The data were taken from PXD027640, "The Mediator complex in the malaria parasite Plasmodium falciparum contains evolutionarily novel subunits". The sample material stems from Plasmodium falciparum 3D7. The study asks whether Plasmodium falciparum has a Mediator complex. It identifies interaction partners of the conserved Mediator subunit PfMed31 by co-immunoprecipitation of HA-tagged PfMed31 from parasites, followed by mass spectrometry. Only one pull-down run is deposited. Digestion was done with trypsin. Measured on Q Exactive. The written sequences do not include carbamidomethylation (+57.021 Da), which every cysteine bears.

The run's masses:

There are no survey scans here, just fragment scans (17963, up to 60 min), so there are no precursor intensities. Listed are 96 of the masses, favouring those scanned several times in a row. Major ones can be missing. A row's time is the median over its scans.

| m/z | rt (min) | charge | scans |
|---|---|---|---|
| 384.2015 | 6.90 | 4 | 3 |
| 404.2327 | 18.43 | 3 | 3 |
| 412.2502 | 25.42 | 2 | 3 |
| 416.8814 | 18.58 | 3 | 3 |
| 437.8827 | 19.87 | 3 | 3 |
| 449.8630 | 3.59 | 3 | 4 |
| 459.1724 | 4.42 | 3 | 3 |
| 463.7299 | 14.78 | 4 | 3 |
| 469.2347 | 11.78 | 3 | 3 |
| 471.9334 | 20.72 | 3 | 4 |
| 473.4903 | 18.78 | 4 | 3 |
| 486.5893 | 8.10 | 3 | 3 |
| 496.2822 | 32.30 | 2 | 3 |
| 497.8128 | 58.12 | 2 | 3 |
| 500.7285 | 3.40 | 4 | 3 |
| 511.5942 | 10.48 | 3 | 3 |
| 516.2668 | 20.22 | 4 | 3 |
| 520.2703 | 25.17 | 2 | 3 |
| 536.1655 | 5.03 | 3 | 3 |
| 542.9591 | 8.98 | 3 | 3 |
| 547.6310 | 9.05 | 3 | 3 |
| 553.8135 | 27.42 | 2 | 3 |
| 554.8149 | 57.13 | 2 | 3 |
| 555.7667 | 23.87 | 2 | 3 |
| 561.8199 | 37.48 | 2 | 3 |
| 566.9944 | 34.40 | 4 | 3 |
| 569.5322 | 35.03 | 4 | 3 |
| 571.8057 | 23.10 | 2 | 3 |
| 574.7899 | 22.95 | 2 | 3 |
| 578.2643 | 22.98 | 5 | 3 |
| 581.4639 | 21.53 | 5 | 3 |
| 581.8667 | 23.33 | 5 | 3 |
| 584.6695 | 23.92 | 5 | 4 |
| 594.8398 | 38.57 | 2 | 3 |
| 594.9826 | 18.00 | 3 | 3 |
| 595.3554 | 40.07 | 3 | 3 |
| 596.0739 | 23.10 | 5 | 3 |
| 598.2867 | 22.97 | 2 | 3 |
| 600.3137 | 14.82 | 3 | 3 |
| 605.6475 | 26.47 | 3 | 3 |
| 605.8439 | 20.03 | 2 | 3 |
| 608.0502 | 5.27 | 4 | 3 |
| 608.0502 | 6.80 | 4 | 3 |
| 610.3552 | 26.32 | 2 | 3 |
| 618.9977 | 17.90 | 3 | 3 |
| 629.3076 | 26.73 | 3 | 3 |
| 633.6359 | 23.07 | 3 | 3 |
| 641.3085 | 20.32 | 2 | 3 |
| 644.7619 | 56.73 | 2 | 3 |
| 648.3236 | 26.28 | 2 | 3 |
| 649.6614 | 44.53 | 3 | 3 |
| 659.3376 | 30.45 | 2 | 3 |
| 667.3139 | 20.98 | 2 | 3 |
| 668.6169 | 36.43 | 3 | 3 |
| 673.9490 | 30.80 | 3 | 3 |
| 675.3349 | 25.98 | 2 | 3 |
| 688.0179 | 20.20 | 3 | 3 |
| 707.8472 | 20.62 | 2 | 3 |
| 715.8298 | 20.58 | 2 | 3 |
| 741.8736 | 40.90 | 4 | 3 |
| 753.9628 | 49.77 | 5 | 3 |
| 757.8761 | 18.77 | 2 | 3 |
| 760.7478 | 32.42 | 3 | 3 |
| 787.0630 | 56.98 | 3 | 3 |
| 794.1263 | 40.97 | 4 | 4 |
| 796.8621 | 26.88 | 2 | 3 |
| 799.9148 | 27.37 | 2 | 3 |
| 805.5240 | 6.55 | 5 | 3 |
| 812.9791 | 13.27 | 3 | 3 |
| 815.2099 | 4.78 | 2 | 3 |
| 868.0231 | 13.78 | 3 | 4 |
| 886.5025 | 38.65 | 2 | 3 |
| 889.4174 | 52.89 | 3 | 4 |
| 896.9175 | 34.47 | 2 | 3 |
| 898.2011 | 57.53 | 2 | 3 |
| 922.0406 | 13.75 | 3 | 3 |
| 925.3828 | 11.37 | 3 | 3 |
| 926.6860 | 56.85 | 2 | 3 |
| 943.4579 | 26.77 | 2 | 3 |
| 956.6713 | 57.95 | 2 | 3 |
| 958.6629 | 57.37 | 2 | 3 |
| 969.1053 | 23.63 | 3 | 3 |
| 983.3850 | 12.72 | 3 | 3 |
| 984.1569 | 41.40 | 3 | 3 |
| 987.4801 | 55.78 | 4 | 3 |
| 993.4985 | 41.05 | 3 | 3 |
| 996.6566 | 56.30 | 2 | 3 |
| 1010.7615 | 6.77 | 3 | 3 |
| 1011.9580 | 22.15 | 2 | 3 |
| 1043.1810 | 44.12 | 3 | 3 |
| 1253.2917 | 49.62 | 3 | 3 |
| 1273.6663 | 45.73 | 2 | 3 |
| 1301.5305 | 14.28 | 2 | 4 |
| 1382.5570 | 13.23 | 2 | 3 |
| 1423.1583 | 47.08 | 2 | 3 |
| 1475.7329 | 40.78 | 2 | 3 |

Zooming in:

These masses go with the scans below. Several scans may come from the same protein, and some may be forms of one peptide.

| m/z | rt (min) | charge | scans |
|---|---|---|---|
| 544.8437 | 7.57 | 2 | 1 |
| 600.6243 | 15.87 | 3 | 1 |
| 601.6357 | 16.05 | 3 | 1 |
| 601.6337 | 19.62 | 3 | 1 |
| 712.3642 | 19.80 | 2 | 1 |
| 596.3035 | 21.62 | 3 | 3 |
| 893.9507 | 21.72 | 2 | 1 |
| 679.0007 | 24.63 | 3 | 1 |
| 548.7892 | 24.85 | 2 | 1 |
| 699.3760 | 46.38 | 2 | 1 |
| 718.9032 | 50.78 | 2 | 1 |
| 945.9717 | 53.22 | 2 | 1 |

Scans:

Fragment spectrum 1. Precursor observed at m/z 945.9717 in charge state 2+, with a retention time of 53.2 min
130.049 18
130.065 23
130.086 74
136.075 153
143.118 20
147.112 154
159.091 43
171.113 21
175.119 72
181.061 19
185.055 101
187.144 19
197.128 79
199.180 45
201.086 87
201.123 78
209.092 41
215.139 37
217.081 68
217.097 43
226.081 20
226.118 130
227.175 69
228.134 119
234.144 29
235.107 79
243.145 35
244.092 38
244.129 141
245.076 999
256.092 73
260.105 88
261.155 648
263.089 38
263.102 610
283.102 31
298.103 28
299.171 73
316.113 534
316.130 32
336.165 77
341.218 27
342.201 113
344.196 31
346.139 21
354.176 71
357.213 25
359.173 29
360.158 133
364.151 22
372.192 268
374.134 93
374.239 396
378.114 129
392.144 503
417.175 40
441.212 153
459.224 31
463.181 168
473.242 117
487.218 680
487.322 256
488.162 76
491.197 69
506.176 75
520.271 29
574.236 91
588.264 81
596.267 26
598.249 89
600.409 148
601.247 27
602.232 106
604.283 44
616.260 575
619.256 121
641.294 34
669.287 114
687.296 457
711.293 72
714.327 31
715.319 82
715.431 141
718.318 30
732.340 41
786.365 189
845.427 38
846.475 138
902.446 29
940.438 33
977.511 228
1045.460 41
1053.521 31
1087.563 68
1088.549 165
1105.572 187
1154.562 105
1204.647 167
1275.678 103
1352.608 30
Ion assignments:
y1 +K 147.112
y2 +N 261.155
y3 +I 374.239
y4 +L 487.322
y5 +L 600.409
y6 +D 715.431
y7 +M 846.475
y8 +M 977.511
y9 +Q 1105.572
y10 +V 1204.647
y11 +A 1275.678
b3 +(-17.03)-QLF 372.192
b4 +D 487.218
b5 +E 616.260
b6 +A 687.296
b7 +V 786.365
b9 +QM 1045.460
y1-17 130.086
y2-18 243.145
y2-17 244.129
y3-17 357.213
y9-18 1087.563
y9-17 1088.549
b5-18 598.249
b6-18 669.287
a2 197.128
a3 344.196
a4 459.224
a5 588.264
internal-AV-28 143.118
internal-AV 171.113
internal-LL-28 199.180
internal-EA 201.086
internal-DE-28 217.081
internal-LL 227.175
internal-VQ 228.134
internal-FD-28 235.107
internal-DE 245.076
internal-QM 260.105
internal-MM 263.089
internal-FD 263.102
internal-DEA-18 298.103
internal-AVQ 299.171
internal-DEA 316.113
internal-LIN 341.218
internal-DLL 342.201
internal-VQM 359.173
internal-MDL 360.158
internal-FDE-18 374.134
internal-MMD 378.114
internal-FDE 392.144
internal-FDEA 463.181
internal-MDLL 473.242
internal-MMDL 491.197
internal-QMMD 506.176
Best hit: (-17.03)-QLFDEAVQMMDLLINK
Estimated probability: 99%
Source protein: MSP7-like protein (PF3D7_1334500, Q8IDY3)

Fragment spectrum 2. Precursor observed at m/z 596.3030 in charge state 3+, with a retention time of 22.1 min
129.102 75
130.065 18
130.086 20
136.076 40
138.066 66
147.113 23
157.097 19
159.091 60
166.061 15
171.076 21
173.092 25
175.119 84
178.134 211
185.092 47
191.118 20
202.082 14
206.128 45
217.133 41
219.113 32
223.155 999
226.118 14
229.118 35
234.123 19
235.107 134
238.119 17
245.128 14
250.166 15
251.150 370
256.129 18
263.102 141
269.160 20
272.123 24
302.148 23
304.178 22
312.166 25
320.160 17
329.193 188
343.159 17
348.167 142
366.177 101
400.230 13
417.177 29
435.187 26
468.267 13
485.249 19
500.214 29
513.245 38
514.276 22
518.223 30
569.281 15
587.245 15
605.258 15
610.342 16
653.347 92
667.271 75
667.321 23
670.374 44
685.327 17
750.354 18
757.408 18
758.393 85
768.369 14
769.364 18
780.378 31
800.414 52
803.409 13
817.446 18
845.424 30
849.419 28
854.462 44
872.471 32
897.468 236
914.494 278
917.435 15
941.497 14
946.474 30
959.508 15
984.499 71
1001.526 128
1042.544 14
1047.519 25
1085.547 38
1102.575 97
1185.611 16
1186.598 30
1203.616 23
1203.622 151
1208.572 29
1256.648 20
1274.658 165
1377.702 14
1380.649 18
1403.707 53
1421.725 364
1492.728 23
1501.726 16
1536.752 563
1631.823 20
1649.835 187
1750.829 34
Ion assignments:
y1 +R 175.119
y3 +PG 329.193
y7 670.374
y8 +F 817.446
y9 +P 914.494
y10 +S 1001.526
y11 +T 1102.575
y12 +T 1203.622
y13 +A 1274.658
y14 +F 1421.725
y15 +D 1536.752
y16 +I 1649.835
b2 +HI 251.150
b3 +D 366.177
b4 +F 513.245
b6 +AT 685.327
y3-17 312.166
y4-17 468.267
y7-17 653.347
y8-17 800.414
y9-17 897.468
y10-17 984.499
y11-17 1085.547
y12-18 1185.611
y12-17 1186.598
y13-18 1256.648
y14-18 1403.707
y16-18 1631.823
b3-18 348.167
b6-18 667.321
b7-18 768.369
a2 223.155
a4 485.249
internal-SP-28 157.097
internal-AT 173.092
internal-SP 185.092
internal-FA-28 191.118
internal-PF-28 217.133
internal-FA 219.113
internal-ID 229.118
internal-DF-28 235.107
internal-PF 245.128
internal-DF 263.102
internal-PFG 302.148
internal-FAT 320.160
internal-DFAT 435.187
Best hit: HIDFATTSPFGGARPGR
Estimated probability: 99%
Source protein: 40S ribosomal protein S9, putative (PF3D7_0520000, Q8I3R0)

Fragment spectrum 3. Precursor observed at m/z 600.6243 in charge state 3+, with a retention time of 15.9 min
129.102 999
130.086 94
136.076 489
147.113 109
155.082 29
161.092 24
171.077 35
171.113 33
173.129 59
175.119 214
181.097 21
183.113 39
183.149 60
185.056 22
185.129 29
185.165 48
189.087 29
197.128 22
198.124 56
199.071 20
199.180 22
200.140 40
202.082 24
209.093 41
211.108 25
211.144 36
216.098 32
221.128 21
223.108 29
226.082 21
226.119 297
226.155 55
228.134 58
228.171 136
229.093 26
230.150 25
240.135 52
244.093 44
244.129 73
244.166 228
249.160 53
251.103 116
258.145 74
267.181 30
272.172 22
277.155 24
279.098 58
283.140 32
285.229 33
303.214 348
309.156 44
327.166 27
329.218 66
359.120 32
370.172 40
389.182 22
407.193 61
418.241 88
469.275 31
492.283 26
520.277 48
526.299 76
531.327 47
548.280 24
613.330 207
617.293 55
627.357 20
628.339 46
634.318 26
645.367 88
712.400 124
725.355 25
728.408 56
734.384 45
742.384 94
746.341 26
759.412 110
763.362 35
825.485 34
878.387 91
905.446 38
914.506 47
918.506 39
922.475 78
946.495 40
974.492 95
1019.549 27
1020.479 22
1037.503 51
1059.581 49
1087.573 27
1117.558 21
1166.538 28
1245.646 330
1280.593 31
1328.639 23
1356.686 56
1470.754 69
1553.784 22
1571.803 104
Ion assignments:
y1 +R 175.119
y2 +K 303.214
y3 +D 418.241
y4 +L 531.327
y5 +N 645.367
y6 +N 759.412
y7 +Y 922.475
y8 +D 1037.503
y9 +E 1166.538
y10 +N 1280.593
b2 +KD 244.129
b3 +Y 407.193
b4 +L 520.277
b5 +N 634.318
b6 +E 763.362
b7 +D 878.387
y5-18 627.357
y5-17 628.339
y6-17 742.384
y7-17 905.446
y8-17 1020.479
b2-18 226.119
b3-18 389.182
b5-17 617.293
b6-17 746.341
a4 492.283
internal-NED 359.120
immonium Y 136.076
Best hit: KDYLNEDYNNLDKR
Estimated probability: 99%
Source protein: Copper-transporting ATPase (PF3D7_0904900, Q8I3A0)

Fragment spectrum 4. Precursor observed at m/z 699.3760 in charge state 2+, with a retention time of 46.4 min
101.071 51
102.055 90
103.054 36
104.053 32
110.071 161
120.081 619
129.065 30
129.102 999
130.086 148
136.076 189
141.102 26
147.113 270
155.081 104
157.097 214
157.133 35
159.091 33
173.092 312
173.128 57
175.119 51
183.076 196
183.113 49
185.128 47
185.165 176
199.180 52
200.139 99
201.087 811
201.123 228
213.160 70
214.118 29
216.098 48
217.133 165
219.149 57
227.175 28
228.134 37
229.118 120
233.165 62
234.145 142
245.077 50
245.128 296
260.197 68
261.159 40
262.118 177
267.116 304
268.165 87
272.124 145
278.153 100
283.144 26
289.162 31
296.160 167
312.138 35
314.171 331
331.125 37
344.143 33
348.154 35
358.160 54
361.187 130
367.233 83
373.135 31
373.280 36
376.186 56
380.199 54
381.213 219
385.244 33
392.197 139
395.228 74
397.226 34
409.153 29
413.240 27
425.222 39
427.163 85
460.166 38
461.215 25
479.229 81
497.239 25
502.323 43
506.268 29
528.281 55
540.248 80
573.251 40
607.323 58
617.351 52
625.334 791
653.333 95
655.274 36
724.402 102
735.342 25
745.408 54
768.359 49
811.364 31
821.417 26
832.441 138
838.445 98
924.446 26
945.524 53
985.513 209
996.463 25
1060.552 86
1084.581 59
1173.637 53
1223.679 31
Ion assignments:
y1 +K 147.113
y2 +S 234.145
y3 +F 381.213
y4 +F 528.281
y5 +P 625.334
y6 +V 724.402
y7 +N 838.445
y8 +F 985.513
y9 +V 1084.581
b2 +EA 201.087
b3 +L 314.171
b4 +V 413.240
y1-18 129.102
y1-17 130.086
y5-18 607.323
y7-17 821.417
b2-18 183.076
b3-18 296.160
b4-18 395.228
a1 102.055
a2 173.092
a4 385.244
internal-AL-28 157.133
internal-AL 185.128
internal-LV-28 185.165
internal-LV 213.160
internal-NV 214.118
internal-PF-28 217.133
internal-PF 245.128
internal-FN 262.118
internal-VFN 361.187
internal-PFF 392.197
internal-PFFS 479.229
immonium F 120.081
Best hit: EALVFNVPFFSK
Estimated probability: 99%
Source protein: Uncharacterized protein (PF3D7_1459400, Q8IKN7)

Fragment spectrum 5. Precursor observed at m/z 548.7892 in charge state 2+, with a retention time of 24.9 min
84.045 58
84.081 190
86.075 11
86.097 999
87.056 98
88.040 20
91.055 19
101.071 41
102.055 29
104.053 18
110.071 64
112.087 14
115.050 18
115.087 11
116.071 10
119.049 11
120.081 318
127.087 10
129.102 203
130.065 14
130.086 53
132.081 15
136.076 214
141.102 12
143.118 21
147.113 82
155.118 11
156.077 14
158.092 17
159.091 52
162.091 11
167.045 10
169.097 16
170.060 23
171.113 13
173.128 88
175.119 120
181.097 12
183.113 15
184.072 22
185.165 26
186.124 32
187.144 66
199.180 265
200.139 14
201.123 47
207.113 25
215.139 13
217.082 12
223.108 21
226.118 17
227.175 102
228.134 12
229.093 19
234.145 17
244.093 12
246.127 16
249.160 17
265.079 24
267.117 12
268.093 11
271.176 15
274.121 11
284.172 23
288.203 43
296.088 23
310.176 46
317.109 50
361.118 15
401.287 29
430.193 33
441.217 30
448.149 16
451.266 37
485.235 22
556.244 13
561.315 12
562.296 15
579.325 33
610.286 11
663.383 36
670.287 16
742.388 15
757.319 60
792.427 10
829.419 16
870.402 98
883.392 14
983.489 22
Ion assignments:
y1 +K 147.113
y2 +Y 310.176
y3 +M 441.217
y4 +D 556.244
y5 +N 670.287
y6 +S 757.319
y7 +L 870.402
y8 +L 983.489
b2 +IL 227.175
y1-18 129.102
y1-17 130.086
a2 199.180
internal-LS-28 173.128
internal-LS-18 183.113
internal-LS 201.123
internal-SND 317.109
internal-NDM 361.118
internal-LSND 430.193
internal-SNDM 448.149
immonium K-17 84.081
immonium L/I 86.097
immonium N 87.056
immonium D 88.040
immonium M 104.053
immonium Y 136.076
Best hit: ILLSNDMYK
Estimated probability: 99%
Source protein: Copper-transporting ATPase (PF3D7_0904900, Q8I3A0)

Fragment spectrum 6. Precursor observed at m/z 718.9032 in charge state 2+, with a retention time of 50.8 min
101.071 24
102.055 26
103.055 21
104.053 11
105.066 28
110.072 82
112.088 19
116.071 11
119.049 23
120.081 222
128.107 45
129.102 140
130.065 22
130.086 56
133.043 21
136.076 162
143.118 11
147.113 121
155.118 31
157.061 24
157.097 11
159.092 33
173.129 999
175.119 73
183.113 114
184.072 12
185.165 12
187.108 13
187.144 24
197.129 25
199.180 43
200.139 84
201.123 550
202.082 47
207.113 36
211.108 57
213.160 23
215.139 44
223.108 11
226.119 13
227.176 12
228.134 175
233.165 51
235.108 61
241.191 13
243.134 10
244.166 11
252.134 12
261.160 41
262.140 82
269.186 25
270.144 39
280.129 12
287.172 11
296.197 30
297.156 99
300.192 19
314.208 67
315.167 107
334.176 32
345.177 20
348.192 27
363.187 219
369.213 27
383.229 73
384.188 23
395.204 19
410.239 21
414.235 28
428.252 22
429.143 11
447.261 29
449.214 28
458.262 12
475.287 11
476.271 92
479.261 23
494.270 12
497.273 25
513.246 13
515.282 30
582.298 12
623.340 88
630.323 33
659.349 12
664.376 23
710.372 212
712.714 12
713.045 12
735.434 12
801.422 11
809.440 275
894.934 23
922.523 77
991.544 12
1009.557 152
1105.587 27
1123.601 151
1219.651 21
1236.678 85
Ion assignments:
y1 +K 147.113
y2 +D 262.140
y3 +T 363.187
y4 +I 476.271
y5 +F 623.340
y6 +S 710.372
y7 +V 809.440
y8 +I 922.523
y9 +S 1009.557
y10 +N 1123.601
y11 +L 1236.678
b2 +SI 201.123
b3 +L 314.208
b4 +N 428.252
b5 +S 515.282
y1-18 129.102
y1-17 130.086
y3-18 345.177
y4-18 458.262
y9-18 991.544
y10-18 1105.587
y11-17 1219.651
b2-18 183.113
b3-18 296.197
b4-18 410.239
b5-18 497.273
a2 173.129
internal-NS-18 184.072
internal-IV-28 185.165
internal-VS 187.108
internal-IT-28 187.144
internal-IT-18 197.129
internal-IL-28 199.180
internal-LN-28 200.139
internal-NS 202.082
internal-SF-28 207.113
internal-IV 213.160
internal-IT 215.139
internal-IL 227.176
internal-LN 228.134
internal-FI-28 233.165
internal-SF 235.108
internal-FI 261.160
internal-LNS-18 297.156
internal-SIV 300.192
internal-LNS 315.167
internal-VSF 334.176
internal-SFI 348.192
internal-NSIV 414.235
internal-IVSF 447.261
immonium F 120.081
Best hit: SILNSIVSFITDK
Estimated probability: 99%
Source protein: Copper-transporting ATPase (PF3D7_0904900, Q8I3A0)

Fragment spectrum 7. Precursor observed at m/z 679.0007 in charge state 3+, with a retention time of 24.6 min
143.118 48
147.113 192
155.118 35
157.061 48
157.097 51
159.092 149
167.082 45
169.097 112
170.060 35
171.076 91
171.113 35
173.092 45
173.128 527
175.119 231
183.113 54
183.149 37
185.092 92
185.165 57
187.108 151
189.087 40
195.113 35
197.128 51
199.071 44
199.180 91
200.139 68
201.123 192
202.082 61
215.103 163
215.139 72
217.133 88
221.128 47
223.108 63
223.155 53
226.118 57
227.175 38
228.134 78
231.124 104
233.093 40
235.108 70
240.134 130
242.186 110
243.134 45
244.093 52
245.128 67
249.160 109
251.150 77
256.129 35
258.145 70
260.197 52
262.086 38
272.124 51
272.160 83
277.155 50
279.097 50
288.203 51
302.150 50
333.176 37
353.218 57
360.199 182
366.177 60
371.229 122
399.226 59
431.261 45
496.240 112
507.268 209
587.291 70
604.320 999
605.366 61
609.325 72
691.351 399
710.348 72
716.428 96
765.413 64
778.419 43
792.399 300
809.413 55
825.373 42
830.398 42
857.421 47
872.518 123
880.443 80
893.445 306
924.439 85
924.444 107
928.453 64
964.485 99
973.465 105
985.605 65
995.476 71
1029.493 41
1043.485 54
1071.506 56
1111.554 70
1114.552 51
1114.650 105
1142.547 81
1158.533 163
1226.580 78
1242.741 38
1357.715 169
Ion assignments:
y1 +R 175.119
y4 +GGA 360.199
y5 +F 507.268
y6 +P 604.320
y7 +S 691.351
y8 +T 792.399
y9 +T 893.445
y10 +A 964.485
y11 +F 1111.554
y12 +D 1226.580
b2 +VD 215.103
b7 809.413
b8 +D 924.444
b9 +F 1071.506
b10 +A 1142.547
y6-17 587.291
a2 187.108
a10 1114.552
internal-PFG 302.150
internal-HID 366.177
Best hit: VDSEKHIDFATTSPFGGAR
Estimated probability: 99%
Source protein: 40S ribosomal protein S9, putative (PF3D7_0520000, Q8I3R0)

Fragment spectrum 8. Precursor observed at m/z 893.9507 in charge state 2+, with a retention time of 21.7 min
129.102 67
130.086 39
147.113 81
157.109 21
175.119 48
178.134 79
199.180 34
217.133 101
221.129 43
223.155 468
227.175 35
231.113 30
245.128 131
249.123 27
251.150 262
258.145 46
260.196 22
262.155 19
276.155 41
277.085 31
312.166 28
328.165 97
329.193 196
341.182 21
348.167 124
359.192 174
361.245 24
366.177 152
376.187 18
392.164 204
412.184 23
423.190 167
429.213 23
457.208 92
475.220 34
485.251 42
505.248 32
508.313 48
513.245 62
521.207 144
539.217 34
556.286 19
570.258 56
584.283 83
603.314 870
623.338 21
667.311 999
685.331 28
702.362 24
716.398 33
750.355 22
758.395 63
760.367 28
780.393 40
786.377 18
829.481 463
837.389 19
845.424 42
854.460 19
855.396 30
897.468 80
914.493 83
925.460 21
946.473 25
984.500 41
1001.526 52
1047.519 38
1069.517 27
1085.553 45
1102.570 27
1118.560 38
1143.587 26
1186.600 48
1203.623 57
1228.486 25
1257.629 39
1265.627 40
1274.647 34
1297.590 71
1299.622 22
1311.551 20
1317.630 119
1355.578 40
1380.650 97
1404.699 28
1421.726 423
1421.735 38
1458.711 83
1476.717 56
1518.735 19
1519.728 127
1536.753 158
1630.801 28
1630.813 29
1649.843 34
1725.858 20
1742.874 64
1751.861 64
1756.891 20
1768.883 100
The same neutral mass as scan 2, at another charge and at about the same time. Recurring here: that scan's y3, y9, y10, y11, y12, y14, y15 and y16.
Ion assignments:
y1 +R 175.119
y3 +PG 329.193
y9 914.493
y10 +S 1001.526
y11 +T 1102.570
y12 +T 1203.623
y14 +FA 1421.726
y15 +D 1536.753
y16 +I 1649.843
b2 +HI 251.150
b3 +D 366.177
b4 +F 513.245
b5 +A 584.283
b6 +T 685.331
b7 +T 786.377
b14 1458.711
y1-18 157.109
y3-17 312.166
y9-17 897.468
y10-17 984.500
y11-17 1085.553
y12-17 1186.600
y13-17 1257.629
y14-17 1404.699
y14-18^2 702.362
y15-18 1518.735
y15-17 1519.728
y15-17^2 760.367
b3-18 348.167
b8-18 855.396
a2 223.155
a4 485.251
a5 556.286
internal-PF-28 217.133
internal-PF 245.128
internal-IDF 376.187
Best hit: HIDFATTSPFGGARPGR
Estimated probability: 99%
Source protein: 40S ribosomal protein S9, putative (PF3D7_0520000, Q8I3R0)

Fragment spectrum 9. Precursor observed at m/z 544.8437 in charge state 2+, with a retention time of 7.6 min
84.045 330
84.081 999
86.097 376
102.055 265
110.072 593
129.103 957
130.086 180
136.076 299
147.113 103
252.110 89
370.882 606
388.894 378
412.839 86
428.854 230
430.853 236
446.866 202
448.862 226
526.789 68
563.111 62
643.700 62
Ion assignments: no ion series assigned
Best hit: none found

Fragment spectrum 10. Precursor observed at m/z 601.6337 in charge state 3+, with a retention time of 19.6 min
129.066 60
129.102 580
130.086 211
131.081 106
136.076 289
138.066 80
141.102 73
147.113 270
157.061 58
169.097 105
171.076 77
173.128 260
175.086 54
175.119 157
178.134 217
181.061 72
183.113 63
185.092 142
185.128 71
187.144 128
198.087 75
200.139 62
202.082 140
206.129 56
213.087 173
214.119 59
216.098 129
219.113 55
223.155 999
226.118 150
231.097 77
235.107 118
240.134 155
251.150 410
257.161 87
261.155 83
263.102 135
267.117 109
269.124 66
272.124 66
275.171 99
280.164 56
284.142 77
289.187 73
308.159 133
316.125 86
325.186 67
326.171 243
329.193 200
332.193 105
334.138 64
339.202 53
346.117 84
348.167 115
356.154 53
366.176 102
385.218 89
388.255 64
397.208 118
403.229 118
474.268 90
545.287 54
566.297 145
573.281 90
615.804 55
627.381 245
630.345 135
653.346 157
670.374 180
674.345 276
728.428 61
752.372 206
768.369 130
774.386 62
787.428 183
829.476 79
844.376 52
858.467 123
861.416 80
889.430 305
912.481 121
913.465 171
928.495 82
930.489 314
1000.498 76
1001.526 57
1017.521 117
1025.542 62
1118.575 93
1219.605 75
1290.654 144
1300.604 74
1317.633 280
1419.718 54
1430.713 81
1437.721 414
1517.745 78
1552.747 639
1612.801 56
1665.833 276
Compared with scan 2, the neutral mass is about 15.99 Da heavier. Recurring here: scan 2's b2, b3, y1, y3 and y7. Moved by the same mass: scan 2's y9 to 930.489, y10 to 1017.521, y11 to 1118.575, y13 to 1290.654, y14 to 1437.721.
Ion assignments:
y1 +R 175.119
y3 +PG 329.193
y7 670.374
y9 +P(+15.99)F 930.489
y10 +S 1017.521
y11 +T 1118.575
y13 +AT 1290.654
y14 +F 1437.721
y15 +D 1552.747
y16 +I 1665.833
b2 +HI 251.150
b3 +D 366.176
y7-17 653.346
y9-17 913.465
y10-17 1000.498
y14-18 1419.718
b3-18 348.167
b7-18 768.369
b13-18 1300.604
a2 223.155
internal-DFA 334.138
Best hit: HIDFATTSP(+15.99)FGGARPGR
Estimated probability: 75%
Source protein: 40S ribosomal protein S9, putative (PF3D7_0520000, Q8I3R0), if the peptide is right

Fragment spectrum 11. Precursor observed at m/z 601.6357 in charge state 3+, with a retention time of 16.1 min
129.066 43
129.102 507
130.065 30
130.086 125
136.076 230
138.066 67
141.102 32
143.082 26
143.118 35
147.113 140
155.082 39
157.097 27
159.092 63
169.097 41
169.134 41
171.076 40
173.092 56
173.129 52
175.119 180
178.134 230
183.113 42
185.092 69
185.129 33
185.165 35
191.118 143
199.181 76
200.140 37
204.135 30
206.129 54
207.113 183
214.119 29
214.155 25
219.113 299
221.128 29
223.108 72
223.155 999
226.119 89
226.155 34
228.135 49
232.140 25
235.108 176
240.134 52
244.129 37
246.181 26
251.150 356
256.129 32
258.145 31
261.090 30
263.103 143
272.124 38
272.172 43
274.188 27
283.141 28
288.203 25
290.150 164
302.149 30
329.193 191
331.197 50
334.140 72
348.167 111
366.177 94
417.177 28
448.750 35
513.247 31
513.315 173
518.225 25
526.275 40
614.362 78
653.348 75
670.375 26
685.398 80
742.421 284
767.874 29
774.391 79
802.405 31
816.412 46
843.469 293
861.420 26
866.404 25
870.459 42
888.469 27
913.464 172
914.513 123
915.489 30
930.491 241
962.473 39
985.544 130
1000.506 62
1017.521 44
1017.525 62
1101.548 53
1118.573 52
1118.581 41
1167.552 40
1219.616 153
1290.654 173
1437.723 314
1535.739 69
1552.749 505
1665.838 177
Ion assignments: no ion series assigned
Best hit: unassigned

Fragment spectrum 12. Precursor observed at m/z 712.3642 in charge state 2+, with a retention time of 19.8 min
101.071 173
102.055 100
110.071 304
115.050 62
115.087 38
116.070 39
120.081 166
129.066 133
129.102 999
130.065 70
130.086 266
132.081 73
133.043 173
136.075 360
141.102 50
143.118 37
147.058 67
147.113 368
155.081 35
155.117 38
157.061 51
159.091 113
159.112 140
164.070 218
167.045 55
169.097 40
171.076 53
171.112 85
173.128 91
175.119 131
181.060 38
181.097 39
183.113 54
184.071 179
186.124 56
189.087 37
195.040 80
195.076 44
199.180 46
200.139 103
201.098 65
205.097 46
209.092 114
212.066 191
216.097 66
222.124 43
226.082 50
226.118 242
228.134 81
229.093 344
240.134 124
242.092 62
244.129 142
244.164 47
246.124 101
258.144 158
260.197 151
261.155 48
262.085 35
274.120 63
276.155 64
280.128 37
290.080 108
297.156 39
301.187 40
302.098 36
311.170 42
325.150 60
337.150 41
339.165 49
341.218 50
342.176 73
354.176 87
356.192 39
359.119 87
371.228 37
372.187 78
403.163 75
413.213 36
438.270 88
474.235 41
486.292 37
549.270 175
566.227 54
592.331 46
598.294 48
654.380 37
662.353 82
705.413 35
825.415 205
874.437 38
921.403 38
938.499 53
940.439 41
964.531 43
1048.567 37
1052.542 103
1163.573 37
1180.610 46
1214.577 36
Ion assignments:
y1 +K 147.113
y2 +L 260.197
y4 +CE 549.270
y5 +I 662.353
y6 +Y 825.415
y6^2 413.213
y7 +I 938.499
y8 +N 1052.542
y9 +Q 1180.610
b2 +DK 244.129
b3 +Q 372.187
y1-18 129.102
y1-17 130.086
y3-18 371.228
y9-17 1163.573
b2-18 226.118
b3-18 354.176
internal-QNI 356.192
internal-ICE 403.163
internal-YICE 566.227
immonium Q 101.071
immonium E 102.055
immonium C(cam) 133.043
immonium Y 136.075
Best hit: DKQNIYICELK
Estimated probability: 99%
Source protein: Copper-transporting ATPase (PF3D7_0904900, Q8I3A0)

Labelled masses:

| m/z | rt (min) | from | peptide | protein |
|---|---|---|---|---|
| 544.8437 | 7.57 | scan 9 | unknown | - |
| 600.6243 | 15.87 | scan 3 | KDYLNEDYNNLDKR | Copper-transporting ATPase (Q8I3A0) |
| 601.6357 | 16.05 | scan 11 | unknown | - |
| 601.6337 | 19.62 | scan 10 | HIDFATTSP(+15.99)FGGARPGR (uncertain) | 40S ribosomal protein S9, putative (Q8I3R0), if the peptide is right |
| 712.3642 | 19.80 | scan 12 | DKQNIYICELK | Copper-transporting ATPase (Q8I3A0) |
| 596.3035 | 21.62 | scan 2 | HIDFATTSPFGGARPGR | 40S ribosomal protein S9, putative (Q8I3R0) |
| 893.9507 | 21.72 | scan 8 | HIDFATTSPFGGARPGR | 40S ribosomal protein S9, putative (Q8I3R0) |
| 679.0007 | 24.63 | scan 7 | VDSEKHIDFATTSPFGGAR | 40S ribosomal protein S9, putative (Q8I3R0) |
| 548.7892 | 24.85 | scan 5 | ILLSNDMYK | Copper-transporting ATPase (Q8I3A0) |
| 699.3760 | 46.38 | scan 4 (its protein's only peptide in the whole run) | EALVFNVPFFSK | Uncharacterized protein (Q8IKN7) (rests on one peptide) |
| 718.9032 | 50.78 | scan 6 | SILNSIVSFITDK | Copper-transporting ATPase (Q8I3A0) |
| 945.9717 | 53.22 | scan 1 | (-17.03)-QLFDEAVQMMDLLINK | MSP7-like protein (Q8IDY3) |

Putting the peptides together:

- Scans 2, 7 and 8: 2 peptides of 40S ribosomal protein S9, putative (PF3D7_0520000, Q8I3R0). These scans cover residues 150-171 of its 189 residues. Scan 10 may belong here too.
- Scans 3, 5, 6 and 12: 4 peptides of Copper-transporting ATPase (PF3D7_0904900, Q8I3A0). These scans cover residues 323-345, 389-399 and 2146-2158 of its 2568 residues.